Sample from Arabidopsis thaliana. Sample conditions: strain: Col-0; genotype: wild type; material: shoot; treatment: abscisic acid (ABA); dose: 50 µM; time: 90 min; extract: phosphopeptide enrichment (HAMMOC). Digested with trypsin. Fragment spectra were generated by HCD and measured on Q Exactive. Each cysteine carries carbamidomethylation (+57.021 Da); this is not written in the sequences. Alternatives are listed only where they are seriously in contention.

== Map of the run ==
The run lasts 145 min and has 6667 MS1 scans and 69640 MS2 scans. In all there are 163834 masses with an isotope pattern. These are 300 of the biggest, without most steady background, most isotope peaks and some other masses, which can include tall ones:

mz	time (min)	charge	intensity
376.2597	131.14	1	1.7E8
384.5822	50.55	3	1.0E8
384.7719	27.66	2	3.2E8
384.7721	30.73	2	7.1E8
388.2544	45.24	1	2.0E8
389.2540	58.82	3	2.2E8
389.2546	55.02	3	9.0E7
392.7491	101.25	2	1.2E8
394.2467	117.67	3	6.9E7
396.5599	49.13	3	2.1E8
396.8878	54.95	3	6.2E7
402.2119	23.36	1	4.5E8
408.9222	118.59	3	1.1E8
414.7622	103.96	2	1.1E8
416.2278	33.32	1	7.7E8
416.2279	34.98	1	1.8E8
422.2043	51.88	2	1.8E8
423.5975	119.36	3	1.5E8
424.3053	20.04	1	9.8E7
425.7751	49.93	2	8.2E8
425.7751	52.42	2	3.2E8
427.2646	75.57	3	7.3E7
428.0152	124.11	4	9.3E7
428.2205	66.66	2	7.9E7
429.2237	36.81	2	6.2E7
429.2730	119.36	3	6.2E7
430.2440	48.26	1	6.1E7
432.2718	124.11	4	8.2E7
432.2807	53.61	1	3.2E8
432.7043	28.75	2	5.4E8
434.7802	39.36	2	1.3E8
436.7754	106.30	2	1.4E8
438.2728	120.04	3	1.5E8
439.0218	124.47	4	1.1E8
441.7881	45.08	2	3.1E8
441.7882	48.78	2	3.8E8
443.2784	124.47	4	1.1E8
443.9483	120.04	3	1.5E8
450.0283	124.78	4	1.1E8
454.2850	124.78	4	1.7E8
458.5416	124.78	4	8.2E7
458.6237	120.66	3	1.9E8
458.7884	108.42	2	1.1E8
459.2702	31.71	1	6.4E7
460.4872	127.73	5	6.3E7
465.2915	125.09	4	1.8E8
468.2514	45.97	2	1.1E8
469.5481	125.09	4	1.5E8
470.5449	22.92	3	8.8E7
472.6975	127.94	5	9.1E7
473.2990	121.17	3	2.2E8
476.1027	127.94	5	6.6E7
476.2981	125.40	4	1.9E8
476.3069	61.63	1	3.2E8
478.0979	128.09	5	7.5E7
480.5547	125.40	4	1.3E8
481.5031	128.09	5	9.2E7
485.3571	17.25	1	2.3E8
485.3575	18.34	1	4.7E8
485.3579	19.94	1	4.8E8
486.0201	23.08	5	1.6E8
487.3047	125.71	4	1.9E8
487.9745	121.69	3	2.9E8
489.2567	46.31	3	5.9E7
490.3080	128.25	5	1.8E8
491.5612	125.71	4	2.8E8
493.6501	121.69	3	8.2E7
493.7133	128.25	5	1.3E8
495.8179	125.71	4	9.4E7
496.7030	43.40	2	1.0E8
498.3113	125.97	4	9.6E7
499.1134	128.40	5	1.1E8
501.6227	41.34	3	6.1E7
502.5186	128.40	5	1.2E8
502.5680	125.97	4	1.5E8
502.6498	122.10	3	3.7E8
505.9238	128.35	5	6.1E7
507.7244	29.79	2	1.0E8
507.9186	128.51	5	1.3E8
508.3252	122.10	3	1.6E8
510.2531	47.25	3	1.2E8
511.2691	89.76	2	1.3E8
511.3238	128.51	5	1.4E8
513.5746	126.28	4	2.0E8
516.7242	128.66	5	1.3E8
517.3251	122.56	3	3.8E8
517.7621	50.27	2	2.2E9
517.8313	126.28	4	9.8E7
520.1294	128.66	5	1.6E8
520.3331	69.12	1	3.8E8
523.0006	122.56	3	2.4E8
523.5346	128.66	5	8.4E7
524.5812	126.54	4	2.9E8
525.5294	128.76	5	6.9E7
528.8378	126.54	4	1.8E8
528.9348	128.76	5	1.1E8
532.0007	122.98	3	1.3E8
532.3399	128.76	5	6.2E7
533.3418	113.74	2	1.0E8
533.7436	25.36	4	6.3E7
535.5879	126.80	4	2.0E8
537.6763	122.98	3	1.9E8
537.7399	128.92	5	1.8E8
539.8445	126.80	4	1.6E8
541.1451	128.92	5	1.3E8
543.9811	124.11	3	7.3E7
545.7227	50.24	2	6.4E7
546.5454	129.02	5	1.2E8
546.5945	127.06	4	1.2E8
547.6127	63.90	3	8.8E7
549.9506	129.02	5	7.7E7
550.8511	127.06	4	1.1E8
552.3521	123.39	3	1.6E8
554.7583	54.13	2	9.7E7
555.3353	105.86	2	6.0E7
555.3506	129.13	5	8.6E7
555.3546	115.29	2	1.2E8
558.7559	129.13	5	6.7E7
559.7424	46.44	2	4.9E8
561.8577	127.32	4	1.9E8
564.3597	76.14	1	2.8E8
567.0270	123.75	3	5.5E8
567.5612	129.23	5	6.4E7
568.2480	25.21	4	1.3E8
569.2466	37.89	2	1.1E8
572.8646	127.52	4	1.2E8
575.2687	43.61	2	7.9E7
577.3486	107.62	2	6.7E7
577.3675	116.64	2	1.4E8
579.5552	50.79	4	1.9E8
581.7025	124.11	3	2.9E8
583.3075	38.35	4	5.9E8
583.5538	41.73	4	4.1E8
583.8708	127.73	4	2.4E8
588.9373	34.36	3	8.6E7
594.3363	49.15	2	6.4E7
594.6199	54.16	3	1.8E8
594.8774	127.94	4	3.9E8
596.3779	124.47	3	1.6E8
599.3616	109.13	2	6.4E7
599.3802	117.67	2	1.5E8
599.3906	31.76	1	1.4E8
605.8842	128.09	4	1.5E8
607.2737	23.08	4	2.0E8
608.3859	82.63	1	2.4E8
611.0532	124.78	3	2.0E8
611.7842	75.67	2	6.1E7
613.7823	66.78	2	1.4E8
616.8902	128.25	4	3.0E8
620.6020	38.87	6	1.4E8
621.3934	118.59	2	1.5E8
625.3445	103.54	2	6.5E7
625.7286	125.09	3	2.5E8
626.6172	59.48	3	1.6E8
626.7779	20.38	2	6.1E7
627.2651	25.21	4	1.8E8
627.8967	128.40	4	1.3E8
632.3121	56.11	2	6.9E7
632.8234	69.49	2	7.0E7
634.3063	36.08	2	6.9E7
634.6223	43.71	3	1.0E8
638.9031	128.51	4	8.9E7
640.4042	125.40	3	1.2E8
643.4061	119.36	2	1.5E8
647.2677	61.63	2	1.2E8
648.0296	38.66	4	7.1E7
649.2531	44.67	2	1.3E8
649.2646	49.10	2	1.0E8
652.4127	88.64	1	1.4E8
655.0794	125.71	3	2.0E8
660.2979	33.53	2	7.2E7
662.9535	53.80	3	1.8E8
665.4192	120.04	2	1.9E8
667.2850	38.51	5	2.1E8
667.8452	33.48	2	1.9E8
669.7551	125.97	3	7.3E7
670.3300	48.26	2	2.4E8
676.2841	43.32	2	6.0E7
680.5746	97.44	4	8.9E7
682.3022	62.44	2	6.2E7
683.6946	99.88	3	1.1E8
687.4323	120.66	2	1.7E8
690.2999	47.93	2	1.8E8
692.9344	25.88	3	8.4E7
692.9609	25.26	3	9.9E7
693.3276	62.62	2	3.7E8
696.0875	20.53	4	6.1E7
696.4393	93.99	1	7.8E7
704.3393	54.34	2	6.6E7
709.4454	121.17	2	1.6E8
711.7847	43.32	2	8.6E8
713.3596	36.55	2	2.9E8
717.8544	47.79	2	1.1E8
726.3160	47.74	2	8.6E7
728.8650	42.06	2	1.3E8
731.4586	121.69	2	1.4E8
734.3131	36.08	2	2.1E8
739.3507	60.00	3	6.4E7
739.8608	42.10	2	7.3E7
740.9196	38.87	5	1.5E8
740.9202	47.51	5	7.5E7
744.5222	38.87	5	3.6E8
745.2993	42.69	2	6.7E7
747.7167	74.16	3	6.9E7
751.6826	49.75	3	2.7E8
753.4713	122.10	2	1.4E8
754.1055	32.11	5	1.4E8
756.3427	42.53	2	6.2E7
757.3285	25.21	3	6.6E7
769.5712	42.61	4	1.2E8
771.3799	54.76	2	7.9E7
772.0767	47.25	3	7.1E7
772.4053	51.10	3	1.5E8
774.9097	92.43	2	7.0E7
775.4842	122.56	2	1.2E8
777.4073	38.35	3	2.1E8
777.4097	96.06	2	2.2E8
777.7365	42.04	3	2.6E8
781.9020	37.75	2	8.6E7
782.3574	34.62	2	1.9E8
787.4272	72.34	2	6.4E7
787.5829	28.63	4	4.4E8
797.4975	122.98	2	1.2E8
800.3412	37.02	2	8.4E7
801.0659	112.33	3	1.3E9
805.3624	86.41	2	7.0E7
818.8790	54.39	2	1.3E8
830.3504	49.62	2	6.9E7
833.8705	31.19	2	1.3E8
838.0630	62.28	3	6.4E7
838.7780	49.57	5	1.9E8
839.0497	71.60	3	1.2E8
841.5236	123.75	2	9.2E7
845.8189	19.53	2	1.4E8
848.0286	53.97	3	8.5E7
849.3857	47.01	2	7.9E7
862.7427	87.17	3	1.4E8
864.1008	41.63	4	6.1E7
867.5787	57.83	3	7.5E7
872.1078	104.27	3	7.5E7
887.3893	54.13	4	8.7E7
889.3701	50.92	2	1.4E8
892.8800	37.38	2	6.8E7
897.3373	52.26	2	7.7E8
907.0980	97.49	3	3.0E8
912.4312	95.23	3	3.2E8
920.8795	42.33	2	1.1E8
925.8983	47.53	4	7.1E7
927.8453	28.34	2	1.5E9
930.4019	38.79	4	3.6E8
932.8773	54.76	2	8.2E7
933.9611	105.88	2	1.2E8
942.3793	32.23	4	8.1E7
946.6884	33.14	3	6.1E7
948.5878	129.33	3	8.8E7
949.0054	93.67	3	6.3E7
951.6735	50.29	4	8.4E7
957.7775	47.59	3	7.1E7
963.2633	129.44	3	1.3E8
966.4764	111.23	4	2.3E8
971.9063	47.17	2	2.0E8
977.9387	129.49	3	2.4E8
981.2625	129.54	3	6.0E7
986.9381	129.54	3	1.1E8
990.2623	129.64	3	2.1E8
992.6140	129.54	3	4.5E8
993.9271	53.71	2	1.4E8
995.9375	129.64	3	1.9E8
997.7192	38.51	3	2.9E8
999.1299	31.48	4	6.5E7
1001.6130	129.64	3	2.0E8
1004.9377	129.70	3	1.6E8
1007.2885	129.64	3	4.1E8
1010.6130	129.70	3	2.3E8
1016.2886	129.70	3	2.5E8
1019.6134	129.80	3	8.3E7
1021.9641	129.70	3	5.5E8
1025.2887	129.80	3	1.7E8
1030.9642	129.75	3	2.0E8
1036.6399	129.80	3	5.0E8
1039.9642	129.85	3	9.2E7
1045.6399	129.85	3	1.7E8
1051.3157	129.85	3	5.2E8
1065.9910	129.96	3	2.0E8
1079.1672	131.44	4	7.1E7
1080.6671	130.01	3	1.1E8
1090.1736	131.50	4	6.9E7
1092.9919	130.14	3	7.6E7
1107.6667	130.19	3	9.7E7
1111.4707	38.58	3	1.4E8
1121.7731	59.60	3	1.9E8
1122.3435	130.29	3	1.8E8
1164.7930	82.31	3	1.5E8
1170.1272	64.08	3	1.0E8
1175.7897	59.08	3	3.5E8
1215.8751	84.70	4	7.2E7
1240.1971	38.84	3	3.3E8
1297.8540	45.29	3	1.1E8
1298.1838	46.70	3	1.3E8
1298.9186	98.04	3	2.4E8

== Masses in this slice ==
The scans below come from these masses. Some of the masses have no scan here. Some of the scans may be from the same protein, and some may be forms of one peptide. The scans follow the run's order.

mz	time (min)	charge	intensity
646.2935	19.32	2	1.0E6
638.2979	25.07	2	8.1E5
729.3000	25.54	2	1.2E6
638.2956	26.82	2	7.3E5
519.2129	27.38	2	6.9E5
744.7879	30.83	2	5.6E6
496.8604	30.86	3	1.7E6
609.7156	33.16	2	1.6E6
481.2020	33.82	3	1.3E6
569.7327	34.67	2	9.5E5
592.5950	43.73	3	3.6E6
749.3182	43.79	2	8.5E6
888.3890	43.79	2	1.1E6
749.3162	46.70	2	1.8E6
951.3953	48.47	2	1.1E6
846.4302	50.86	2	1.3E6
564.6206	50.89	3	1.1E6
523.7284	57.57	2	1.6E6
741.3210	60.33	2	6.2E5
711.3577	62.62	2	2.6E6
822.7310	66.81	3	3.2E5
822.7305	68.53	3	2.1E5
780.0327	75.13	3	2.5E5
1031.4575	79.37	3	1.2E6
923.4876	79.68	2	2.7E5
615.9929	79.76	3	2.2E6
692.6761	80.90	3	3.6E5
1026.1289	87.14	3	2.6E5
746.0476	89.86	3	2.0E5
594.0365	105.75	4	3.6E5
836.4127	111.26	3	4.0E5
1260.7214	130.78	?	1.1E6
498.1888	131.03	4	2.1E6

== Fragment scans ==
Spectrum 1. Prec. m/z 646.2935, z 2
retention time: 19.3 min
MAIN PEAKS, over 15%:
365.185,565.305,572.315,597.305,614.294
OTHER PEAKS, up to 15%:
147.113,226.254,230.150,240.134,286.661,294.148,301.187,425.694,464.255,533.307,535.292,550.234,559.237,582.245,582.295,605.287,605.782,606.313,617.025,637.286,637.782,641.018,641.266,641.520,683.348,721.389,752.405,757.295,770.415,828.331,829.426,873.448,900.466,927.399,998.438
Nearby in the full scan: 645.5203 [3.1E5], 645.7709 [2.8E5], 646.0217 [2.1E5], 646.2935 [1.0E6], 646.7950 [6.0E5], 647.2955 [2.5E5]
Candidate: KQM[+15.9949]S[+79.9663]SVAVAM[+15.9949]K
P(correct): 0.95
Not ruled out: KQM[+15.9949]SS[+79.9663]VAVAM[+15.9949]K (0.05)
The peaks do not settle the modification site.
Protein: FAD/NAD(P)-binding oxidoreductase family protein (C24_LOCUS4625, A0A5S9WQ23)
Assignments (first sequence):
147.113: y1
294.148: y2
365.185: y3
464.255: y4
535.292: y5
721.389: y7
582.245: y10²⁺
757.295: b6
828.331: b7
927.399: b8
998.438: b9
230.150: y2-CH4SO
301.187: y3-CH4SO
240.134: b2-NH3
829.426: b8-H3PO4
900.466: b9-H3PO4
597.305: prec-H3PO4²⁺
614.294: prec-CH4SO²⁺
637.286: prec-H2O²⁺
637.782: prec-NH3²⁺

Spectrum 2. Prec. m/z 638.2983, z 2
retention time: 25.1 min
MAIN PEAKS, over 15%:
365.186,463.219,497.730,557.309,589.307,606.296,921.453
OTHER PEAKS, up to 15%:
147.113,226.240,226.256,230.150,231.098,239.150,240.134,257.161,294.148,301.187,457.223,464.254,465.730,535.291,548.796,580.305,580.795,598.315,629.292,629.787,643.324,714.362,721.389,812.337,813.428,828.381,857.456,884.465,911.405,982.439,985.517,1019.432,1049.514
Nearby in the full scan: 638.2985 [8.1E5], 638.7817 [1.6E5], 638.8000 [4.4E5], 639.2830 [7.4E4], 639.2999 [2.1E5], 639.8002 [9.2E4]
Compared with scan 1, this peptide measures about 15.99 Da lighter. The peaks in common include that scan's y1, y2, y3, y4, y5 and y7. Shifted by that mass: scan 1's b7 to 812.337, b8 to 911.405, b9 to 982.439.
Candidate: KQMS[+79.9663]SVAVAM[+15.9949]K
P(correct): 0.95
Protein: FAD/NAD(P)-binding oxidoreductase family protein (C24_LOCUS4625, A0A5S9WQ23)
Assignments:
147.113: y1
294.148: y2
365.186: y3
464.254: y4
535.291: y5
721.389: y7
1019.432: y9
257.161: b2
812.337: b7
911.405: b8
982.439: b9
230.150: y2-CH4SO
301.187: y3-CH4SO
921.453: y9-H3PO4
1049.514: y10-H3PO4
239.150: b2-H2O
240.134: b2-NH3
457.223: b4-H3PO4
643.324: b6-H3PO4
714.362: b7-H3PO4
813.428: b8-H3PO4
884.465: b9-H3PO4
589.307: prec-H3PO4²⁺
606.296: prec-CH4SO²⁺
629.292: prec-H2O²⁺
629.787: prec-NH3²⁺

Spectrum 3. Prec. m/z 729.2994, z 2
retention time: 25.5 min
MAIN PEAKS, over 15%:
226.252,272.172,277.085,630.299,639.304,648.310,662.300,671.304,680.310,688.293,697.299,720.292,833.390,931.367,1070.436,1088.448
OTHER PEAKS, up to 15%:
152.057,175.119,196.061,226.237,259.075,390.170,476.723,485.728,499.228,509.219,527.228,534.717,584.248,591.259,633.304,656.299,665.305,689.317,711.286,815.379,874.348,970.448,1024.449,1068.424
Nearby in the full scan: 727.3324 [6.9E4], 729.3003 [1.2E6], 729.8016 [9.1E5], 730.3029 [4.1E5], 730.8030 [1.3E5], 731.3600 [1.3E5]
Candidate: EM[+15.9949]LHGYNASS[+79.9663]PR
P(correct): 0.95
Protein: Zinc finger PHD-type domain-containing protein (C24_LOCUS11947, A0A5S9XA63)
Assignments:
175.119: y1
272.172: y2
711.286: y6
874.348: y7
931.367: y8
1068.424: y9
534.717: y9²⁺
591.259: y10²⁺
277.085: b2
390.170: b3
527.228: b4
584.248: b5
833.390: y8-H3PO4
970.448: y9-H3PO4
485.728: y9-H3PO4²⁺
259.075: b2-H2O
509.219: b4-H2O
1088.448: b10-H3PO4
680.310: prec-H3PO4²⁺
697.299: prec-CH4SO²⁺
720.292: prec-H2O²⁺

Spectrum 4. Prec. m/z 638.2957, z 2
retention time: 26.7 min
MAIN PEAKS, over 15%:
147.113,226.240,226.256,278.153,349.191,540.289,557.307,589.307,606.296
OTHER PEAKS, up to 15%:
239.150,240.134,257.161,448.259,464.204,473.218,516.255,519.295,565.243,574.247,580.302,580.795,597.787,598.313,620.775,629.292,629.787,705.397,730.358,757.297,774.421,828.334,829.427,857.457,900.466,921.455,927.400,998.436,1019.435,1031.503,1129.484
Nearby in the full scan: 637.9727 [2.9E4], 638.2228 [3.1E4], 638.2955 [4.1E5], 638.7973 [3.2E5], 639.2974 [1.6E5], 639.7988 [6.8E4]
The same precursor as scan 2, but 2 min later. A modification may sit on another residue here, which would move the fragments between the two sites. Recurring here: that scan's b2, y1 and y9.
Candidate: KQM[+15.9949]S[+79.9663]SVAVAMK
P(correct): 0.95
Protein: FAD/NAD(P)-binding oxidoreductase family protein (C24_LOCUS4625, A0A5S9WQ23)
Assignments:
147.113: y1
278.153: y2
349.191: y3
448.259: y4
519.295: y5
705.397: y7
1019.435: y9
574.247: y10²⁺
257.161: b2
757.297: b6
828.334: b7
927.400: b8
464.204: b8²⁺
998.436: b9
1129.484: b10
565.243: b10²⁺
774.421: y8-H3PO4
921.455: y9-H3PO4
239.150: b2-H2O
240.134: b2-NH3
473.218: b4-H3PO4
730.358: b7-H3PO4
829.427: b8-H3PO4
900.466: b9-H3PO4
1031.503: b10-H3PO4
516.255: b10-H3PO4²⁺
589.307: prec-H3PO4²⁺
606.296: prec-CH4SO²⁺
629.292: prec-H2O²⁺
629.787: prec-NH3²⁺

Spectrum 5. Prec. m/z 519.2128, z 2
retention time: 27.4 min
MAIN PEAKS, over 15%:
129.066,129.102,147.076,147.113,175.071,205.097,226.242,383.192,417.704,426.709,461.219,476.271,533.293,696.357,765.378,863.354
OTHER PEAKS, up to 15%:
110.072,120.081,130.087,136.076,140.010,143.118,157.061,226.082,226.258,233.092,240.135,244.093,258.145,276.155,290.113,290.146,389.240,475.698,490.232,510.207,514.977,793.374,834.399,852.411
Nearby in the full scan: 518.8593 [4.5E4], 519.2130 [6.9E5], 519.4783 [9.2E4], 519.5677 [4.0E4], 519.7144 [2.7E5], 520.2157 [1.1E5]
Candidate: SSS[+79.9663]YGSLEK
P(correct): 0.99
Protein: Probable hexosyltransferase MUCI70 (MUCI70, Q9FZ97)
Assignments:
147.113: y1
276.155: y2
389.240: y3
476.271: y4
533.293: y5
696.357: y6
863.354: y7
475.698: y8²⁺
175.071: b2
129.102: y1-H2O
130.087: y1-NH3
258.145: y2-H2O
765.378: y7-H3PO4
383.192: y7-H3PO4²⁺
852.411: y8-H3PO4
426.709: y8-H3PO4²⁺
157.061: b2-H2O
244.093: b3-H3PO4
147.076: a2
510.207: prec-H2O²⁺
136.076: Imm-Y

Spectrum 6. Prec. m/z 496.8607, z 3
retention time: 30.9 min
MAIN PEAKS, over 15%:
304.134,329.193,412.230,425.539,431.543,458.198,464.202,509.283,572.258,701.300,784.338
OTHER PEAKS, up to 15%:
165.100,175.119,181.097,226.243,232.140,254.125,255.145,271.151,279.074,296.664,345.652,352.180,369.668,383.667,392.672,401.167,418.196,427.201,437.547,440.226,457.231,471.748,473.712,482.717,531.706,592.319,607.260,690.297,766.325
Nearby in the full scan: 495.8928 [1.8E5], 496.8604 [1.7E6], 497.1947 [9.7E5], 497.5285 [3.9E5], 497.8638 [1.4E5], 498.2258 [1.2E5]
Candidate: NRWDET[+79.9663]PT[+79.9663]PGR
P(correct): 0.99
Protein: hypothetical protein (AN1_LOCUS26742, A0A654GF01)
Assignments:
175.119: y1
232.140: y2
329.193: y3
165.100: y3²⁺
607.260: y5
304.134: y5²⁺
271.151: b2
457.231: b3
572.258: b4
701.300: b5
412.230: y4-H3PO4
509.283: y5-H3PO4
255.145: y5-H3PO4²⁺
690.297: y6-H3PO4
345.652: y6-H3PO4²⁺
254.125: b2-NH3
784.338: b6-H3PO4
392.672: b6-H3PO4²⁺
531.706: b8-H3PO4²⁺
464.202: prec-H3PO4³⁺
279.074: int. T[+79.9663]P

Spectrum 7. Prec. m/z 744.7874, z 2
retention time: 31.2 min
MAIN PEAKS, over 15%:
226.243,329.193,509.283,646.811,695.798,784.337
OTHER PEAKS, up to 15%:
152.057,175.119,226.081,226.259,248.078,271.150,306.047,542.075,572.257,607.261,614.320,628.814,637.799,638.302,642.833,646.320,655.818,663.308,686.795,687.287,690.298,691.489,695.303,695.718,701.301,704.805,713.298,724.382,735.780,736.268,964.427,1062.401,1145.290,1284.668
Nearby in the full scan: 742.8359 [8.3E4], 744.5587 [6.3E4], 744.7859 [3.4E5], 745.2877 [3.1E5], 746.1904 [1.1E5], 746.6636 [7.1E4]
Same neutral mass as scan 6, at another charge and at about the same time. Shared peaks include that scan's b2, b4, b5, y1, y3 and y5.
Candidate: NRWDET[+79.9663]PT[+79.9663]PGR
P(correct): 0.99
Protein: hypothetical protein (AN1_LOCUS26742, A0A654GF01)
Assignments:
175.119: y1
329.193: y3
607.261: y5
271.150: b2
572.257: b4
701.301: b5
509.283: y5-H3PO4
690.298: y6-H3PO4
784.337: b6-H3PO4
1062.401: b8-H3PO4
695.798: prec-H3PO4²⁺
735.780: prec-H2O²⁺
736.268: prec-NH3²⁺

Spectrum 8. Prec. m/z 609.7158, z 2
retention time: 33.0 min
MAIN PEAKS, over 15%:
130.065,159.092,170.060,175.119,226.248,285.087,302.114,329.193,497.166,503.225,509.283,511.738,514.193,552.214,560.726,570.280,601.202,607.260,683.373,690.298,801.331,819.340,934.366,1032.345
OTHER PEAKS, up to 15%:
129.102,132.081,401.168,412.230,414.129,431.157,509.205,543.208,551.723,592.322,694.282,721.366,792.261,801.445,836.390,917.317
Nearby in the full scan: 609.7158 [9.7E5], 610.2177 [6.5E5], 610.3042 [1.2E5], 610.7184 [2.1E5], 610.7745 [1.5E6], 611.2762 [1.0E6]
Relative to scan 7, the neutral mass is about 270.14 Da lighter. Recurring here: scan 7's y1, y3 and y5. Shifted by that mass: that scan's b4 to 302.114 (b2 here), b5 to 431.157 (b3 here).
Candidate: WDET[+79.9663]PT[+79.9663]PGR
P(correct): 0.99
Protein: hypothetical protein (AN1_LOCUS26742, A0A654GF01)
Assignments:
175.119: y1
329.193: y3
607.260: y5
917.317: y7
1032.345: y8
302.114: b2
431.157: b3
412.230: y4-H3PO4
509.283: y5-H3PO4
690.298: y6-H3PO4
819.340: y7-H3PO4
934.366: y8-H3PO4
514.193: b4-H3PO4
792.261: b6-H3PO4
560.726: prec-H3PO4²⁺
601.202: prec-NH3²⁺
159.092: Imm-W

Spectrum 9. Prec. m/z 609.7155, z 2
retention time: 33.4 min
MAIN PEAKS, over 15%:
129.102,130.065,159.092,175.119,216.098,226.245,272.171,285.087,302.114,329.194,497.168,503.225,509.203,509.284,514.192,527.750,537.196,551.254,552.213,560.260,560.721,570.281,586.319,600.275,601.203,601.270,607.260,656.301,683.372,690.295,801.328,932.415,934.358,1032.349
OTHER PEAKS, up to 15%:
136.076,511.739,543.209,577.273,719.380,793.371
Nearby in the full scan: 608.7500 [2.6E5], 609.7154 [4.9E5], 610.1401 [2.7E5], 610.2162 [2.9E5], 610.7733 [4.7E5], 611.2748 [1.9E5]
Same precursor as scan 8 and at about the same time. Shared peaks include scan 8's b2, y1, y3, y5 and y8.
Candidate: WDET[+79.9663]PT[+79.9663]PGR
P(correct): 0.99
Protein: hypothetical protein (AN1_LOCUS26742, A0A654GF01)
Assignments:
175.119: y1
329.194: y3
607.260: y5
1032.349: y8
302.114: b2
509.284: y5-H3PO4
690.295: y6-H3PO4
514.192: b4-H3PO4
601.203: prec-NH3²⁺
159.092: Imm-W

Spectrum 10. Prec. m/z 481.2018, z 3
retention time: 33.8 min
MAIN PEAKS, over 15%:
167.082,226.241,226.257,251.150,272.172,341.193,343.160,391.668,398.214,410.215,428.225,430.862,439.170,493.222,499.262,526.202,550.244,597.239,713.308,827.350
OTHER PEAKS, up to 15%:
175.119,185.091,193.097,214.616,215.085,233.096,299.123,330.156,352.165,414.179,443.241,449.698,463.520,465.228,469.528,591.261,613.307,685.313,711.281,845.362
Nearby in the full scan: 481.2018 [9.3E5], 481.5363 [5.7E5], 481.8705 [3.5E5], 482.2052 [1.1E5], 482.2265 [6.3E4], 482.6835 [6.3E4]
Against scan 3, the neutral mass is about 16.00 Da lighter. Recurring here: that scan's y1, y2, y6 and y10²⁺.
Candidate: EMLHGYNASS[+79.9663]PR
P(correct): 0.99
Protein: Zinc finger PHD-type domain-containing protein (C24_LOCUS11947, A0A5S9XA63)
Assignments:
175.119: y1
272.172: y2
439.170: y3
526.202: y4
597.239: y5
299.123: y5²⁺
711.281: y6
591.261: y10²⁺
845.362: b7
341.193: y3-H3PO4
428.225: y4-H3PO4
214.616: y4-H3PO4²⁺
499.262: y5-H3PO4
613.307: y6-H3PO4
493.222: b4-H2O
550.244: b5-H2O
713.308: b6-H2O
827.350: b7-H2O
414.179: b7-H2O²⁺
449.698: b8-H2O²⁺
233.096: a2
251.150: int. LH

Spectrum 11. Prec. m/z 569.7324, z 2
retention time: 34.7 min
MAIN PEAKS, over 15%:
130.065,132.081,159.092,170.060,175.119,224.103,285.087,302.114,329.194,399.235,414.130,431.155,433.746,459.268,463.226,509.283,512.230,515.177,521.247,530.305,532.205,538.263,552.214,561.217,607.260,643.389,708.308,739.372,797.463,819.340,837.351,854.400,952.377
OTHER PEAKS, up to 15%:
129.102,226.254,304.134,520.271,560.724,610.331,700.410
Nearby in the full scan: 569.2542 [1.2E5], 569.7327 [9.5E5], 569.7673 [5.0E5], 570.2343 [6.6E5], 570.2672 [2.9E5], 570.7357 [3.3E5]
Against scan 9, this peptide measures about 79.97 Da lighter. Recurring here: that scan's b2, y1, y3 and y5. Shifted by that mass: that scan's y8 to 952.377.
Candidate: WDETPT[+79.9663]PGR
P(correct): 0.99
Protein: hypothetical protein (AN1_LOCUS26742, A0A654GF01)
Assignments:
175.119: y1
329.194: y3
607.260: y5
304.134: y5²⁺
708.308: y6
837.351: y7
952.377: y8
302.114: b2
431.155: b3
532.205: b4
509.283: y5-H3PO4
610.331: y6-H3PO4
739.372: y7-H3PO4
819.340: y7-H2O
854.400: y8-H3PO4
560.724: prec-H2O²⁺
561.217: prec-NH3²⁺
159.092: Imm-W

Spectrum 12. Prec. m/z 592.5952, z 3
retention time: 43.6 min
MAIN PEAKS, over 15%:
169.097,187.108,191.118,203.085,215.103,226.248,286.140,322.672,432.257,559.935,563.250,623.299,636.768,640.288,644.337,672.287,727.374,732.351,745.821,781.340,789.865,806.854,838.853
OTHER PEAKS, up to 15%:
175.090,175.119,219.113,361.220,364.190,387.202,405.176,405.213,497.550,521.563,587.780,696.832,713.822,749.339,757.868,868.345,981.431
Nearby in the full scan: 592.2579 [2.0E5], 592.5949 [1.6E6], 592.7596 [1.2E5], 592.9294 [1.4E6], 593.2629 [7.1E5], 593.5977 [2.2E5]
Candidate: VDAFAM[+15.9949]GDKT[+79.9663]PDASVR
P(correct): 0.99
Protein: hypothetical protein (AN1_LOCUS26742, A0A654GF01)
Assignments:
175.119: y1
361.220: y3
432.257: y4
644.337: y6
322.672: y6²⁺
563.250: y10²⁺
636.768: y11²⁺
672.287: y12²⁺
745.821: y13²⁺
497.550: y13³⁺
781.340: y14²⁺
838.853: y15²⁺
215.103: b2
286.140: b3
727.374: y7-H3PO4
364.190: y7-H3PO4²⁺
587.780: y11-H3PO4²⁺
623.299: y12-H3PO4²⁺
640.288: y12-CH4SO²⁺
696.832: y13-H3PO4²⁺
713.822: y13-CH4SO²⁺
732.351: y14-H3PO4²⁺
749.339: y14-CH4SO²⁺
789.865: y15-H3PO4²⁺
806.854: y15-CH4SO²⁺
187.108: a2
559.935: prec-H3PO4³⁺
191.118: int. AF-CO
219.113: int. AF
405.176: int. DAFA

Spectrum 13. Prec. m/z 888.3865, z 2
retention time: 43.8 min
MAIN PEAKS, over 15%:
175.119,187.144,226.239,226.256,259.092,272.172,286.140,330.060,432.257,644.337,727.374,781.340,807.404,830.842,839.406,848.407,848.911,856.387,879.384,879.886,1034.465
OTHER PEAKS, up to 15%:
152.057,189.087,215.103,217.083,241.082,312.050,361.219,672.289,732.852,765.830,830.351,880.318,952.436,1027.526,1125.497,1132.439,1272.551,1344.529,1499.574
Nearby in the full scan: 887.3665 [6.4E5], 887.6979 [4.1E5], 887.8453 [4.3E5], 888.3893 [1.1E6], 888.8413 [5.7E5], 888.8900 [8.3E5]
Same neutral mass as scan 12, at another charge and at about the same time. Recurring here: that scan's b2, b3, y1, y3, y4, y6, y12²⁺ and y14²⁺.
Candidate: VDAFAM[+15.9949]GDKT[+79.9663]PDASVR
P(correct): 0.99
Protein: hypothetical protein (AN1_LOCUS26742, A0A654GF01)
Assignments:
175.119: y1
361.219: y3
432.257: y4
644.337: y6
1125.497: y10
672.289: y12²⁺
781.340: y14²⁺
215.103: b2
286.140: b3
1132.439: b10
1344.529: b12
727.374: y7-H3PO4
1027.526: y10-H3PO4
1034.465: b10-H3PO4
839.406: prec-H3PO4²⁺
856.387: prec-CH4SO²⁺
879.384: prec-H2O²⁺
879.886: prec-H2O²⁺+i

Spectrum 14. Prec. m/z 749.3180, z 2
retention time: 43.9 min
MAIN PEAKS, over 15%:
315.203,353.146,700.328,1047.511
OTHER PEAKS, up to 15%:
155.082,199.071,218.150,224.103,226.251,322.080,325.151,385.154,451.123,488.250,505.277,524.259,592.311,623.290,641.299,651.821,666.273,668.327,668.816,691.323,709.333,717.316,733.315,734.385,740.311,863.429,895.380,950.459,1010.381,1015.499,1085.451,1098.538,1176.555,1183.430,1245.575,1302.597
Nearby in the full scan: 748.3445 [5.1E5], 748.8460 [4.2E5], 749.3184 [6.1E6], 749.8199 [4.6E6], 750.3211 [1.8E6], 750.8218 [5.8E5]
Candidate: GPM[+15.9949]T[+79.9663]PEQLNMQR
P(correct): 0.90
Protein: hypothetical protein (AN1_LOCUS26742, A0A654GF01)
Assignments:
1015.499: y8
155.082: b2
1098.538: y9-H3PO4
1245.575: y10-H3PO4
623.290: y10-H3PO4²⁺
385.154: b4-H3PO4
700.328: prec-H3PO4²⁺
717.316: prec-CH4SO²⁺
740.311: prec-H2O²⁺

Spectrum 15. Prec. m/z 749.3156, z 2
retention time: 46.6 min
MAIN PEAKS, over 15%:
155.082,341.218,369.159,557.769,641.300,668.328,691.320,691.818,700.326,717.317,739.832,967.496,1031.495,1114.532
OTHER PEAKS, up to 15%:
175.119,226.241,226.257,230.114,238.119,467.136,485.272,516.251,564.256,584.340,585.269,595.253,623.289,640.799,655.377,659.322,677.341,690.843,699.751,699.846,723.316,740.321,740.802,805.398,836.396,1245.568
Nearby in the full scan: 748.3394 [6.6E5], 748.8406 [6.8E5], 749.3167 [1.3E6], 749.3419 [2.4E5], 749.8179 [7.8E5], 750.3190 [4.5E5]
Candidate: GPMT[+79.9663]PEQLNM[+15.9949]QR
P(correct): 0.99
Protein: hypothetical protein (AN1_LOCUS26742, A0A654GF01)
Assignments:
175.119: y1
564.256: y4
677.341: y5
805.398: y6
1031.495: y8
516.251: y8²⁺
155.082: b2
467.136: b4
967.496: y8-CH4SO
1114.532: y9-H3PO4
557.769: y9-H3PO4²⁺
1245.568: y10-H3PO4
623.289: y10-H3PO4²⁺
369.159: b4-H3PO4
595.253: b6-H3PO4
723.316: b7-H3PO4
836.396: b8-H3PO4
700.326: prec-H3PO4²⁺
717.317: prec-CH4SO²⁺
740.802: prec-NH3²⁺

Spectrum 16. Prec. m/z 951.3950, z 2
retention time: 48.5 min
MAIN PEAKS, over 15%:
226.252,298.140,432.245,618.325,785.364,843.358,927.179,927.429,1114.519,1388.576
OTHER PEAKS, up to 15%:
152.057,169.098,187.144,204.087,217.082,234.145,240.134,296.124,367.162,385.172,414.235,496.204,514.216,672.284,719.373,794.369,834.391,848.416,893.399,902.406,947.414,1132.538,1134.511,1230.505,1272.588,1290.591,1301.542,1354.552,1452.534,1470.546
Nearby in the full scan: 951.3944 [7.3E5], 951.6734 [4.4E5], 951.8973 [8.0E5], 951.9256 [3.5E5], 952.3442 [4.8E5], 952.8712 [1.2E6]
Candidate: ESPAESAS[+79.9663]SQETWPTSK
P(correct): 0.55
Not ruled out: ESPAESASS[+79.9663]QETWPTSK (0.45)
The peaks do not settle the modification site.
Protein: Zinc finger PHD-type domain-containing protein (C24_LOCUS11947, A0A5S9XA63)
Assignments (first sequence):
234.145: y2
432.245: y4
618.325: y5
719.373: y6
848.416: y7
1230.505: y10
1301.542: y11
1388.576: y12
843.358: y15²⁺
217.082: b2
385.172: b4
514.216: b5
672.284: b7
1470.546: b13
414.235: y4-H2O
1132.538: y10-H3PO4
1290.591: y12-H3PO4
794.369: y15-H3PO4²⁺
296.124: b3-H2O
367.162: b4-H2O
496.204: b5-H2O
1452.534: b13-H2O
902.406: prec-H3PO4²⁺
169.098: int. PA
298.140: int. PAE

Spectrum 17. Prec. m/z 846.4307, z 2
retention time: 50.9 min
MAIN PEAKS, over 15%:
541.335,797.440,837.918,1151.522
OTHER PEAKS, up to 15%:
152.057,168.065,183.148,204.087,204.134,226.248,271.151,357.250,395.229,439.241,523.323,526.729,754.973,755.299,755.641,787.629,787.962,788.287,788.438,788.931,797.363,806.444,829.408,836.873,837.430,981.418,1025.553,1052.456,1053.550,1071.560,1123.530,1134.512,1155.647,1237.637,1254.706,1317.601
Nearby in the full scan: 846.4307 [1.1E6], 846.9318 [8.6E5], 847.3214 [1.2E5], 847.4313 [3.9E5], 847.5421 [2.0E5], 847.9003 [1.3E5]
Candidate: NRS[+79.9663]VSASAQAVPSPIK
P(correct): 0.90
Protein: At4g24275 (At4g24275, Q84R17)
Assignments:
357.250: y3
541.335: y5
1155.647: y12
1254.706: y13
271.151: b2
981.418: b9
1052.456: b10
526.729: b10²⁺
1151.522: b11
523.323: y5-H2O
439.241: b4-H3PO4
1053.550: b11-H3PO4
1237.637: b13-H3PO4
1317.601: b13-H2O
1123.530: a11
797.440: prec-H3PO4²⁺
837.430: prec-H2O²⁺
837.918: prec-NH3²⁺
395.229: int. PSPI

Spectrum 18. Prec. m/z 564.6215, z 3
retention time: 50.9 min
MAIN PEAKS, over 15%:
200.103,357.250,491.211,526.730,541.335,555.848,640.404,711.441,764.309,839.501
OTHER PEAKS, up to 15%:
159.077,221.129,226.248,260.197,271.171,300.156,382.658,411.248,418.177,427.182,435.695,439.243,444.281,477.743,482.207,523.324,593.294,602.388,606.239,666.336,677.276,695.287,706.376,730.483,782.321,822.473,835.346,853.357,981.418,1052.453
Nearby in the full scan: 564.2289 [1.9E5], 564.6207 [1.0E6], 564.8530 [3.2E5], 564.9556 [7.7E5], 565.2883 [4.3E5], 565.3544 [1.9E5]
The same neutral mass as scan 17, at another charge and at about the same time. Recurring here: scan 17's b9, b10, b10²⁺, y3 and y5.
Candidate: NRS[+79.9663]VSASAQAVPSPIK
P(correct): 0.95
Protein: At4g24275 (At4g24275, Q84R17)
Assignments:
260.197: y2
357.250: y3
444.281: y4
541.335: y5
271.171: y5²⁺
640.404: y6
711.441: y7
839.501: y8
695.287: b6
782.321: b7
853.357: b8
427.182: b8²⁺
981.418: b9
491.211: b9²⁺
1052.453: b10
526.730: b10²⁺
523.324: y5-H2O
822.473: y8-NH3
411.248: y8-H2O²⁺
439.243: b4-H3PO4
606.239: b5-H2O
677.276: b6-H2O
764.309: b7-H2O
382.658: b7-H2O²⁺
835.346: b8-H2O
418.177: b8-H2O²⁺
482.207: b9-H2O²⁺
477.743: b10-H3PO4²⁺
159.077: int. SA
200.103: int. AQ

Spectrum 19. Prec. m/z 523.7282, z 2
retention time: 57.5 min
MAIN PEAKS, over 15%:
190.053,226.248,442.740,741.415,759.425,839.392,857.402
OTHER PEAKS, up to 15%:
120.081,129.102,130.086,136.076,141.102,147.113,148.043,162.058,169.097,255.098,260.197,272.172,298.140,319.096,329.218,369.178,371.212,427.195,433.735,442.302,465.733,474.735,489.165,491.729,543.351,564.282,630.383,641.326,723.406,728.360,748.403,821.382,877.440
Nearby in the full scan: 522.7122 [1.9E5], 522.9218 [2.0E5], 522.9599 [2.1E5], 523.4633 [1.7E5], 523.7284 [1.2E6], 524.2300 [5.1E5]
Candidate: [+42.0106]-M[+15.9949]ESTIS[+79.9663]LK
P(correct): 0.99
Protein: Mitochondrial import receptor subunit TOM7-1 (TOM7-1, Q9ASY8)
Assignments:
147.113: y1
260.197: y2
427.195: y3
641.326: y5
728.360: y6
857.402: y7
190.053: b1
319.096: b2
129.102: y1-H2O
130.086: y1-NH3
329.218: y3-H3PO4
442.302: y4-H3PO4
543.351: y5-H3PO4
630.383: y6-H3PO4
759.425: y7-H3PO4
839.392: y7-H2O
255.098: b2-CH4SO
489.165: b4-H2O
162.058: a1
474.735: prec-H3PO4²⁺
491.729: prec-CH4SO²⁺

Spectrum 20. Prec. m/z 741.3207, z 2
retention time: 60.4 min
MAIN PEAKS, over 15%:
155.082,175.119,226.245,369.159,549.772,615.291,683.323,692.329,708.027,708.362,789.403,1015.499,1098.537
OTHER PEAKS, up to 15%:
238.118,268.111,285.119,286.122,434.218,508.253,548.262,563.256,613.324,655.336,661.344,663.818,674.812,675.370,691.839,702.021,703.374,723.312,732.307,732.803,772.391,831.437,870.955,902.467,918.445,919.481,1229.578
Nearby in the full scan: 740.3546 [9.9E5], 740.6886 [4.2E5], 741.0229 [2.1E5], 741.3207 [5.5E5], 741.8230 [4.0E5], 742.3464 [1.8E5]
Against scan 15, the neutral mass is about 15.99 Da lighter. Recurring here: scan 15's b2 and y1. Moved by the same mass, divided by the ion's charge: scan 15's y4 to 548.262, y5 to 661.344, y6 to 789.403, y8 to 1015.499, y8²⁺ to 508.253.
Candidate: GPMT[+79.9663]PEQLNMQR
P(correct): 0.99
Protein: hypothetical protein (AN1_LOCUS26742, A0A654GF01)
Assignments:
175.119: y1
434.218: y3
548.262: y4
661.344: y5
789.403: y6
918.445: y7
1015.499: y8
508.253: y8²⁺
155.082: b2
286.122: b3
1098.537: y9-H3PO4
549.772: y9-H3PO4²⁺
1229.578: y10-H3PO4
615.291: y10-H3PO4²⁺
663.818: y11-H3PO4²⁺
268.111: b3-H2O
369.159: b4-H3PO4
723.312: b7-H3PO4
692.329: prec-H3PO4²⁺
732.307: prec-H2O²⁺
732.803: prec-NH3²⁺

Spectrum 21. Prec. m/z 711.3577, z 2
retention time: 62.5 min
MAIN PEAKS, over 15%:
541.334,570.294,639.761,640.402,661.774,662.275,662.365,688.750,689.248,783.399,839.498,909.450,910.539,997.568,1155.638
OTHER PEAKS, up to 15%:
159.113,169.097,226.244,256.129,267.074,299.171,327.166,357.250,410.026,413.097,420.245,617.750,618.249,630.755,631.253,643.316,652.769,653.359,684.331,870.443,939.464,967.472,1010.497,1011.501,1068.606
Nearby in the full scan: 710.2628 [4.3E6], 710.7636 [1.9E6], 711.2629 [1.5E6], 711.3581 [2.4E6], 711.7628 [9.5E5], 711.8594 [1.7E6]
Relative to scan 18, the neutral mass is about 270.14 Da lighter. Recurring here: scan 18's y3, y5, y6 and y8.
Candidate: S[+79.9663]VSASAQAVPSPIK
P(correct): 0.99
Protein: At4g24275 (At4g24275, Q84R17)
Assignments:
357.250: y3
541.334: y5
640.402: y6
839.498: y8
910.539: y9
997.568: y10
1068.606: y11
1155.638: y12
267.074: b2
169.097: b2-H3PO4
256.129: b3-H3PO4
327.166: b4-H3PO4
684.331: b8-H3PO4
783.399: b9-H3PO4
662.365: prec-H3PO4²⁺
299.171: int. QAV

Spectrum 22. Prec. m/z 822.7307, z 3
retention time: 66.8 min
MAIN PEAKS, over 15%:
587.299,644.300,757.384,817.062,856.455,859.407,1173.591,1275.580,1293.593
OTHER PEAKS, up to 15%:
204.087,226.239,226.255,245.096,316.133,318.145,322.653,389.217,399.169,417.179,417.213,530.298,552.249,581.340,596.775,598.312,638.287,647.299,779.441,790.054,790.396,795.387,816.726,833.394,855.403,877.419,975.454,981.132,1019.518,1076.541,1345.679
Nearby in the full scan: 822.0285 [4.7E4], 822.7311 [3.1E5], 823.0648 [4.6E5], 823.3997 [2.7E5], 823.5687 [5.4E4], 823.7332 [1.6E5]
Candidate: KLQQT[+79.9663]PTPM[+15.9949]ATPGYVIPEENR
P(correct): 0.95
Not ruled out: KLQQTPT[+79.9663]PM[+15.9949]ATPGYVIPEENR (0.05)
The peaks do not settle the modification site.
Protein: hypothetical protein (AN1_LOCUS26742, A0A654GF01)
Assignments (first sequence):
644.300: y5
322.653: y5²⁺
757.384: y6
856.455: y7
1019.518: y8
1076.541: y9
1173.591: y10
587.299: y10²⁺
1345.679: y12
795.387: y14²⁺
877.419: b7
596.775: b10²⁺
1293.593: b11
647.299: b11²⁺
855.403: b15²⁺
581.340: b5-H3PO4
779.441: b7-H3PO4
859.407: b7-H2O
552.249: b9-H2O²⁺
1275.580: b11-H2O
598.312: b11-H3PO4²⁺
816.726: prec-H2O³⁺
817.062: prec-NH3³⁺
245.096: int. PM[+15.9949]
316.133: int. PM[+15.9949]A
318.145: int. PGY
417.179: int. TPM[+15.9949]A
417.213: int. PGYV
530.298: int. PGYVI

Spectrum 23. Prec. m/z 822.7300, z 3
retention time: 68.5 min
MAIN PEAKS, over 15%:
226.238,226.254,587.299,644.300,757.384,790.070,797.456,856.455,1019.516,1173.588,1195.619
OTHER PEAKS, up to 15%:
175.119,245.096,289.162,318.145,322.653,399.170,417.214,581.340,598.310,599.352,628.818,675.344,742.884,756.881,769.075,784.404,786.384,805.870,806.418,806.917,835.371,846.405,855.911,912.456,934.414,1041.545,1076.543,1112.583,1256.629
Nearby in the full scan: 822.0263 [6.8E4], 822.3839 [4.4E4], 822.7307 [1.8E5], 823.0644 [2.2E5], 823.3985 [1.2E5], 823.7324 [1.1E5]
Same precursor as scan 22, but 2 min later. A modification may sit on another residue here, which would move the fragments between the two sites. The peaks in common include that scan's y5, y5²⁺, y6, y7, y8, y9, y10 and y10²⁺.
Candidate: KLQQTPTPM[+15.9949]AT[+79.9663]PGYVIPEENR
P(correct): 0.99
Protein: hypothetical protein (AN1_LOCUS26742, A0A654GF01)
Assignments:
175.119: y1
289.162: y2
644.300: y5
322.653: y5²⁺
757.384: y6
856.455: y7
1019.516: y8
1076.543: y9
1173.588: y10
587.299: y10²⁺
835.371: y14²⁺
934.414: y16²⁺
599.352: b5
797.456: b7
1041.545: b9
1112.583: b10
805.870: b14²⁺
1256.629: y11-H3PO4
628.818: y11-H3PO4²⁺
786.384: y14-H3PO4²⁺
581.340: b5-H2O
1195.619: b11-H3PO4
598.310: b11-H3PO4²⁺
675.344: b13-H3PO4²⁺
756.881: b14-H3PO4²⁺
806.418: b15-H3PO4²⁺
846.405: b15-H2O²⁺
790.070: prec-H3PO4³⁺
245.096: int. PM[+15.9949]
318.145: int. PGY
417.214: int. PGYV
806.917: b15-H3PO4²⁺+i

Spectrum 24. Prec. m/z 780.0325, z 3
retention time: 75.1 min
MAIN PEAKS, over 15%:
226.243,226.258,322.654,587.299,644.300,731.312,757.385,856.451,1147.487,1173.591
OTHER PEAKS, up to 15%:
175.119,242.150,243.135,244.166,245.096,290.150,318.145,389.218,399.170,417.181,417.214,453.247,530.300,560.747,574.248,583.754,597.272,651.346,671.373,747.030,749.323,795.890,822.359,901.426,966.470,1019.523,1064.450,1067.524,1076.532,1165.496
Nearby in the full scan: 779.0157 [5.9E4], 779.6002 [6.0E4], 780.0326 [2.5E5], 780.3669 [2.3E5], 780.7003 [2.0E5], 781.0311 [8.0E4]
Relative to scan 23, this peptide measures about 128.09 Da lighter. Recurring here: that scan's y5, y5²⁺, y6, y7, y8, y9, y10 and y10²⁺.
Candidate: LQQT[+79.9663]PTPM[+15.9949]ATPGYVIPEENR
P(correct): 0.90
Not ruled out: LQQTPT[+79.9663]PM[+15.9949]ATPGYVIPEENR (0.10)
The peaks do not settle the modification site.
Protein: hypothetical protein (AN1_LOCUS26742, A0A654GF01)
Assignments (first sequence):
175.119: y1
644.300: y5
322.654: y5²⁺
757.385: y6
856.451: y7
1019.523: y8
1076.532: y9
1173.591: y10
587.299: y10²⁺
242.150: b2
749.323: b6
1064.450: b9
1165.496: b10
453.247: b4-H3PO4
651.346: b6-H3PO4
731.312: b6-H2O
966.470: b9-H3PO4
1067.524: b10-H3PO4
1147.487: b10-H2O
245.096: int. PM[+15.9949]
318.145: int. PGY
417.181: int. TPM[+15.9949]A
417.214: int. PGYV
530.300: int. PGYVI

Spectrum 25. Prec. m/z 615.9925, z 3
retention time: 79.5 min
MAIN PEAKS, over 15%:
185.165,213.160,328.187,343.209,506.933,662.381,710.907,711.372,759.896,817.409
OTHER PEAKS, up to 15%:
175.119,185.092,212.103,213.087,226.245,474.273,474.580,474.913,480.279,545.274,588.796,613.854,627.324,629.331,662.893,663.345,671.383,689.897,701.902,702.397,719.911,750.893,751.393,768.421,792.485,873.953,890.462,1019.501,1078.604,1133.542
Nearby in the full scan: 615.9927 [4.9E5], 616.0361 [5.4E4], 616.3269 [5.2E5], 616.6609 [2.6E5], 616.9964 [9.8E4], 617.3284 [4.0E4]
Candidate: VLDPPATYVPIRT[+79.9663]PAR
P(correct): 0.98
Protein: hypothetical protein (AN1_LOCUS26742, A0A654GF01)
Assignments:
175.119: y1
343.209: y3
890.462: y7
627.324: y10²⁺
711.372: y12²⁺
759.896: y13²⁺
506.933: y13³⁺
817.409: y14²⁺
545.274: y14³⁺
873.953: y15²⁺
213.160: b2
328.187: b3
792.485: y7-H3PO4
613.854: y11-H3PO4²⁺
662.381: y12-H3PO4²⁺
710.907: y13-H3PO4²⁺
750.893: y13-H2O²⁺
768.421: y14-H3PO4²⁺
185.165: a2
185.092: int. DP-CO
213.087: int. DP
629.331: int. PPATYV
751.393: y13-H2O²⁺+i

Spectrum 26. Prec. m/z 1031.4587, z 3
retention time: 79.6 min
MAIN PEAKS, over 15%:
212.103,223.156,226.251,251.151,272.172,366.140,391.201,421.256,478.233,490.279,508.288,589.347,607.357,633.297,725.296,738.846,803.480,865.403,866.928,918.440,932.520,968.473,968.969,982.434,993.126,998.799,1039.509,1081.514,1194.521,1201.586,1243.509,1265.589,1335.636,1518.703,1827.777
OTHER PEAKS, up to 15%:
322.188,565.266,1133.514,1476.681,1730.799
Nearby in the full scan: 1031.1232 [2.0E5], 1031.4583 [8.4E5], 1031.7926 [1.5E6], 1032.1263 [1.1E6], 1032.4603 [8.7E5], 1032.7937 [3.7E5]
Candidate: HIAVSVPVENCEGGS[+79.9663]PNPSVGSICSSPM[+15.9949]K
P(correct): 0.99
Protein: Nuclear poly(A) polymerase 1 (PAPS1, Q9LMT2)
Assignments:
391.201: y3
478.233: y4
565.266: y5
725.296: y6
982.434: y9
1265.589: y12
633.297: y12²⁺
1476.681: y14
738.846: y14²⁺
1243.509: y23²⁺
251.151: b2
322.188: b3
421.256: b4
508.288: b5
607.357: b6
803.480: b8
932.520: b9
1335.636: b12
1827.777: b17
918.440: y9-CH4SO
1201.586: y12-CH4SO
1194.521: y23-H3PO4²⁺
490.279: b5-H2O
589.347: b6-H2O
1518.703: b15-H3PO4
865.403: b17-H3PO4²⁺
223.156: a2
998.799: prec-H3PO4³⁺
212.103: int. PN

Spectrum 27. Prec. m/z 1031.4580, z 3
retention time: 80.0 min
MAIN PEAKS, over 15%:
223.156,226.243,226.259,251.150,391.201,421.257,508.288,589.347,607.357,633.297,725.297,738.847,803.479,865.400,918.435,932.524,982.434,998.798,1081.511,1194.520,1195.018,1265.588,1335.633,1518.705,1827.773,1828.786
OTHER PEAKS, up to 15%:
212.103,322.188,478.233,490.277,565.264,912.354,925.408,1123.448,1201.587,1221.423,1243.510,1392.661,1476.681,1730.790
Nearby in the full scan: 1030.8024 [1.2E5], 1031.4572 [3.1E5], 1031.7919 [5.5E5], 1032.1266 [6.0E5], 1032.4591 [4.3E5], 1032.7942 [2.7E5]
Same precursor as scan 26 and at about the same time. Shared peaks include that scan's y5, y6, y9, y12, y12²⁺, y14, y14²⁺ and y23²⁺.
Candidate: HIAVSVPVENCEGGS[+79.9663]PNPSVGSICSSPM[+15.9949]K
P(correct): 0.99
Protein: Nuclear poly(A) polymerase 1 (PAPS1, Q9LMT2)
Assignments:
391.201: y3
478.233: y4
565.264: y5
725.297: y6
925.408: y8
982.434: y9
1081.511: y10
1265.588: y12
633.297: y12²⁺
1476.681: y14
738.847: y14²⁺
1243.510: y23²⁺
251.150: b2
322.188: b3
421.257: b4
508.288: b5
607.357: b6
803.479: b8
932.524: b9
1335.633: b12
1392.661: b13
1827.773: b17
918.435: y9-CH4SO
1201.587: y12-CH4SO
1194.520: y23-H3PO4²⁺
490.277: b5-H2O
589.347: b6-H2O
1518.705: b15-H3PO4
865.400: b17-H3PO4²⁺
223.156: a2
998.798: prec-H3PO4³⁺
212.103: int. PN
1195.018: y23-H3PO4²⁺+i
1828.786: b17+i

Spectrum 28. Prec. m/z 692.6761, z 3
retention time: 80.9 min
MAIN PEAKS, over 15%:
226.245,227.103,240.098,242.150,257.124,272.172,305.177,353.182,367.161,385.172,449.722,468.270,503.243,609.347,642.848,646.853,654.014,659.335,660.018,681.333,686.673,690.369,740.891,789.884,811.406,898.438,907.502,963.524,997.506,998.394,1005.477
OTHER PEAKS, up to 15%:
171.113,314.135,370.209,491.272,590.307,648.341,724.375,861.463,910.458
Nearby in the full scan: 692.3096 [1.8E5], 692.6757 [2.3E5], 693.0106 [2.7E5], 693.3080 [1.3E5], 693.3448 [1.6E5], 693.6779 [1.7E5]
Candidate: QQLQTSLS[+79.9663]LVSSDPHLSR
P(correct): 0.98
Protein: Zinc finger PHD-type domain-containing protein (C24_LOCUS11947, A0A5S9XA63)
Assignments:
609.347: y5
305.177: y5²⁺
724.375: y6
811.406: y7
898.438: y8
449.722: y8²⁺
997.506: y9
789.884: y14²⁺
910.458: y16²⁺
257.124: b2
370.209: b3
590.307: y11-H3PO4²⁺
646.853: y12-H3PO4²⁺
690.369: y13-H3PO4²⁺
740.891: y14-H3PO4²⁺
861.463: y16-H3PO4²⁺
240.098: b2-NH3
353.182: b3-NH3
660.018: prec-H3PO4³⁺
686.673: prec-H2O³⁺
242.150: int. QL

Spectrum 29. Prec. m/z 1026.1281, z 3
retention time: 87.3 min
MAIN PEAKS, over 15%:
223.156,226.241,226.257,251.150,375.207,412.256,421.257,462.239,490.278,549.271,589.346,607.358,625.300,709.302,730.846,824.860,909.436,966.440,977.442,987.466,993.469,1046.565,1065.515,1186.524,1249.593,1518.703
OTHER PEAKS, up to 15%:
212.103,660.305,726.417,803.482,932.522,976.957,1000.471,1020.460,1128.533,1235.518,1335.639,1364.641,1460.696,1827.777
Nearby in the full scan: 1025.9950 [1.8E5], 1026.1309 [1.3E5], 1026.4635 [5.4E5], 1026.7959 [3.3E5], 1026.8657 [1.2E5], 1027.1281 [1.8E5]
Compared with scan 27, this peptide measures about 15.99 Da lighter. Shared peaks include scan 27's b2, b4, b6, b8, b9, b12 and b17. Moved by the same mass: that scan's y3 to 375.207, y4 to 462.239, y5 to 549.271, y6 to 709.302, y9 to 966.440.
Candidate: HIAVSVPVENCEGGS[+79.9663]PNPSVGSICSSPMK
P(correct): 0.99
Protein: Nuclear poly(A) polymerase 1 (PAPS1, Q9LMT2)
Assignments:
375.207: y3
462.239: y4
549.271: y5
709.302: y6
966.440: y9
1065.515: y10
1249.593: y12
625.300: y12²⁺
1460.696: y14
730.846: y14²⁺
1235.518: y23²⁺
251.150: b2
421.257: b4
607.358: b6
803.482: b8
932.522: b9
1046.565: b10
1335.639: b12
1827.777: b17
1186.524: y23-H3PO4²⁺
490.278: b5-H2O
589.346: b6-H2O
1518.703: b15-H3PO4
223.156: a2
993.469: prec-H3PO4³⁺
212.103: int. PN

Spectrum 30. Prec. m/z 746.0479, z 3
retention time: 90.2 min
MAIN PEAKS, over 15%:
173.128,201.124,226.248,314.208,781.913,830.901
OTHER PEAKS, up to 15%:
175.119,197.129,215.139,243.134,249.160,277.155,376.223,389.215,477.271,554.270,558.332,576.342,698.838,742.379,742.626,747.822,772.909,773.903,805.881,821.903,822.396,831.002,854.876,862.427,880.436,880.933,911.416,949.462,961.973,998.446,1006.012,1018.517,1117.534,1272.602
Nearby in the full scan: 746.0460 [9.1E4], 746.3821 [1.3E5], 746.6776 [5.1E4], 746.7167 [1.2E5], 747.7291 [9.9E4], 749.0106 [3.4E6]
Candidate: SILYVPPVS[+79.9663]PSGKDDIVNQK
P(correct): 0.75
Not ruled out: SILYVPPVSPS[+79.9663]GKDDIVNQK (0.15)
The peaks do not settle the modification site.
Protein: Zinc finger PHD-type domain-containing protein (C24_LOCUS11947, A0A5S9XA63)
Assignments (first sequence):
389.215: y3
830.901: y15²⁺
880.436: y16²⁺
961.973: y17²⁺
1018.517: y18²⁺
201.124: b2
314.208: b3
477.271: b4
576.342: b5
781.913: y15-H3PO4²⁺
821.903: y15-H2O²⁺
822.396: y15-NH3²⁺
558.332: b5-H2O
173.128: a2
197.129: int. VP
249.160: int. LY-CO
277.155: int. LY
376.223: int. LYV
880.933: y16²⁺+i

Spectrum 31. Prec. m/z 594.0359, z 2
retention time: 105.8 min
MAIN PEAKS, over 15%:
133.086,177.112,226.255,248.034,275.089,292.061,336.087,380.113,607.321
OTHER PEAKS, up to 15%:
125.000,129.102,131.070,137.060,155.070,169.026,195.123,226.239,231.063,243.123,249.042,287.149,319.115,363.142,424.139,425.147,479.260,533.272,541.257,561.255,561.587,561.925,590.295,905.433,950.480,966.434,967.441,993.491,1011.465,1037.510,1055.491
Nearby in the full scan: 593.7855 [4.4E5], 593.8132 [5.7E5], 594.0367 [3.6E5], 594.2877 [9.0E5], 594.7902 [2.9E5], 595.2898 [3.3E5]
Candidate: unassigned

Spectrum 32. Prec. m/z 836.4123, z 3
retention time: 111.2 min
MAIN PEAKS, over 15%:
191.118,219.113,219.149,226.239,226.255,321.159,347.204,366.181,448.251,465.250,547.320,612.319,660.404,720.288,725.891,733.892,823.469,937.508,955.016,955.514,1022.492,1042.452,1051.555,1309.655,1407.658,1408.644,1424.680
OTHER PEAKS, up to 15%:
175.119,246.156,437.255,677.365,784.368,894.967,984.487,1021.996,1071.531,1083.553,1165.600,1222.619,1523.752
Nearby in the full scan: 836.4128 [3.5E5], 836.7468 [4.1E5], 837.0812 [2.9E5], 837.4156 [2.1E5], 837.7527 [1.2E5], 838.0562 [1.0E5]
Candidate: AFFVFGDSLVDSGNNNYLVTTAR
P(correct): 0.99
Protein: GDSL esterase/lipase At4g28780 (At4g28780, Q9SVU5) (or a close relative)
Assignments:
175.119: y1
246.156: y2
347.204: y3
448.251: y4
547.320: y5
660.404: y6
823.469: y7
937.508: y8
1051.555: y9
1165.600: y10
1222.619: y11
1309.655: y12
1424.680: y13
1523.752: y14
1021.996: y19²⁺
1071.531: y20²⁺
219.113: b2
366.181: b3
465.250: b4
612.319: b5
784.368: b7
984.487: b9
1083.553: b10
1407.658: y13-NH3
191.118: a2
437.255: a4
1022.492: y19²⁺+i

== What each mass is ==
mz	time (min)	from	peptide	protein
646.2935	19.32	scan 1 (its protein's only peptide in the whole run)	KQM[+15.9949]S[+79.9663]SVAVAM[+15.9949]K (site uncertain)	FAD/NAD(P)-binding oxidoreductase family protein (A0A5S9WQ23) (rests on one peptide)
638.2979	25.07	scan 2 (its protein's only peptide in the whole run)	KQMS[+79.9663]SVAVAM[+15.9949]K	FAD/NAD(P)-binding oxidoreductase family protein (A0A5S9WQ23) (rests on one peptide)
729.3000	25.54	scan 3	EM[+15.9949]LHGYNASS[+79.9663]PR	Zinc finger PHD-type domain-containing protein (A0A5S9XA63)
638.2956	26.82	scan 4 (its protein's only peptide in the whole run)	KQM[+15.9949]S[+79.9663]SVAVAMK	FAD/NAD(P)-binding oxidoreductase family protein (A0A5S9WQ23) (rests on one peptide)
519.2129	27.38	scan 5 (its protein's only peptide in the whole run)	SSS[+79.9663]YGSLEK	MUCI70 (rests on one peptide)
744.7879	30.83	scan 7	NRWDET[+79.9663]PT[+79.9663]PGR	hypothetical protein (A0A654GF01)
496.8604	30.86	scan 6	NRWDET[+79.9663]PT[+79.9663]PGR	hypothetical protein (A0A654GF01)
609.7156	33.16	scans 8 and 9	WDET[+79.9663]PT[+79.9663]PGR	hypothetical protein (A0A654GF01)
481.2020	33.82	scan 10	EMLHGYNASS[+79.9663]PR	Zinc finger PHD-type domain-containing protein (A0A5S9XA63)
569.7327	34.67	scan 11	WDETPT[+79.9663]PGR	hypothetical protein (A0A654GF01)
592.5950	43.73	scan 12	VDAFAM[+15.9949]GDKT[+79.9663]PDASVR	hypothetical protein (A0A654GF01)
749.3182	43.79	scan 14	GPM[+15.9949]T[+79.9663]PEQLNMQR	hypothetical protein (A0A654GF01)
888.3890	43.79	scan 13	VDAFAM[+15.9949]GDKT[+79.9663]PDASVR	hypothetical protein (A0A654GF01)
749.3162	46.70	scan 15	GPMT[+79.9663]PEQLNM[+15.9949]QR	hypothetical protein (A0A654GF01)
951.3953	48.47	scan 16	ESPAESAS[+79.9663]SQETWPTSK (site uncertain)	Zinc finger PHD-type domain-containing protein (A0A5S9XA63)
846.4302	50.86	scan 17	NRS[+79.9663]VSASAQAVPSPIK	At4g24275 (Q84R17)
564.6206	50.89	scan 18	NRS[+79.9663]VSASAQAVPSPIK	At4g24275 (Q84R17)
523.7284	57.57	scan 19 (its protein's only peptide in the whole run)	[+42.0106]-M[+15.9949]ESTIS[+79.9663]LK	TOM7-1 (rests on one peptide)
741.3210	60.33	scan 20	GPMT[+79.9663]PEQLNMQR	hypothetical protein (A0A654GF01)
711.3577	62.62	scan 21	S[+79.9663]VSASAQAVPSPIK	At4g24275 (Q84R17)
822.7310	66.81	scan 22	KLQQT[+79.9663]PTPM[+15.9949]ATPGYVIPEENR (site uncertain)	hypothetical protein (A0A654GF01)
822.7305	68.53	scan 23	KLQQTPTPM[+15.9949]AT[+79.9663]PGYVIPEENR	hypothetical protein (A0A654GF01)
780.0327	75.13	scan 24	LQQT[+79.9663]PTPM[+15.9949]ATPGYVIPEENR (site uncertain)	hypothetical protein (A0A654GF01)
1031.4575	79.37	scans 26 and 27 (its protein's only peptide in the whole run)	HIAVSVPVENCEGGS[+79.9663]PNPSVGSICSSPM[+15.9949]K	PAPS1 (rests on one peptide)
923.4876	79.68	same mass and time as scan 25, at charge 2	VLDPPATYVPIRT[+79.9663]PAR	hypothetical protein (A0A654GF01)
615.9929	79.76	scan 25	VLDPPATYVPIRT[+79.9663]PAR	hypothetical protein (A0A654GF01)
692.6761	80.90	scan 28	QQLQTSLS[+79.9663]LVSSDPHLSR	Zinc finger PHD-type domain-containing protein (A0A5S9XA63)
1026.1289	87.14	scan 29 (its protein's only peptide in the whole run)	HIAVSVPVENCEGGS[+79.9663]PNPSVGSICSSPMK	PAPS1 (rests on one peptide)
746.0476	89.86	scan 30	SILYVPPVS[+79.9663]PSGKDDIVNQK (site uncertain)	Zinc finger PHD-type domain-containing protein (A0A5S9XA63)
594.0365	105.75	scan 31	unknown	-
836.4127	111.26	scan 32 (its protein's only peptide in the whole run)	AFFVFGDSLVDSGNNNYLVTTAR	At4g28780 (or a close relative) (rests on one peptide)
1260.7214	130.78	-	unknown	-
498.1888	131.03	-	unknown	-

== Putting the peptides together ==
- Scans 3, 10, 16, 28 and 30: 4 peptides of Zinc finger PHD-type domain-containing protein (C24_LOCUS11947, A0A5S9XA63). These scans cover residues 401-420, 874-891, 899-915 and 1396-1407 of its 1422 residues.
- Scans 6, 7, 8, 9, 11, 12, 13, 14, 15, 20, 22, 23, 24 and 25: 7 peptides of hypothetical protein (AN1_LOCUS26742, A0A654GF01). These scans cover residues 120-135, 246-256, 340-351 and 379-415 of its 1270 residues.
- Scans 17, 18 and 21: 2 peptides of At4g24275 (At4g24275, Q84R17). These scans cover residues 42-57 of its 126 residues.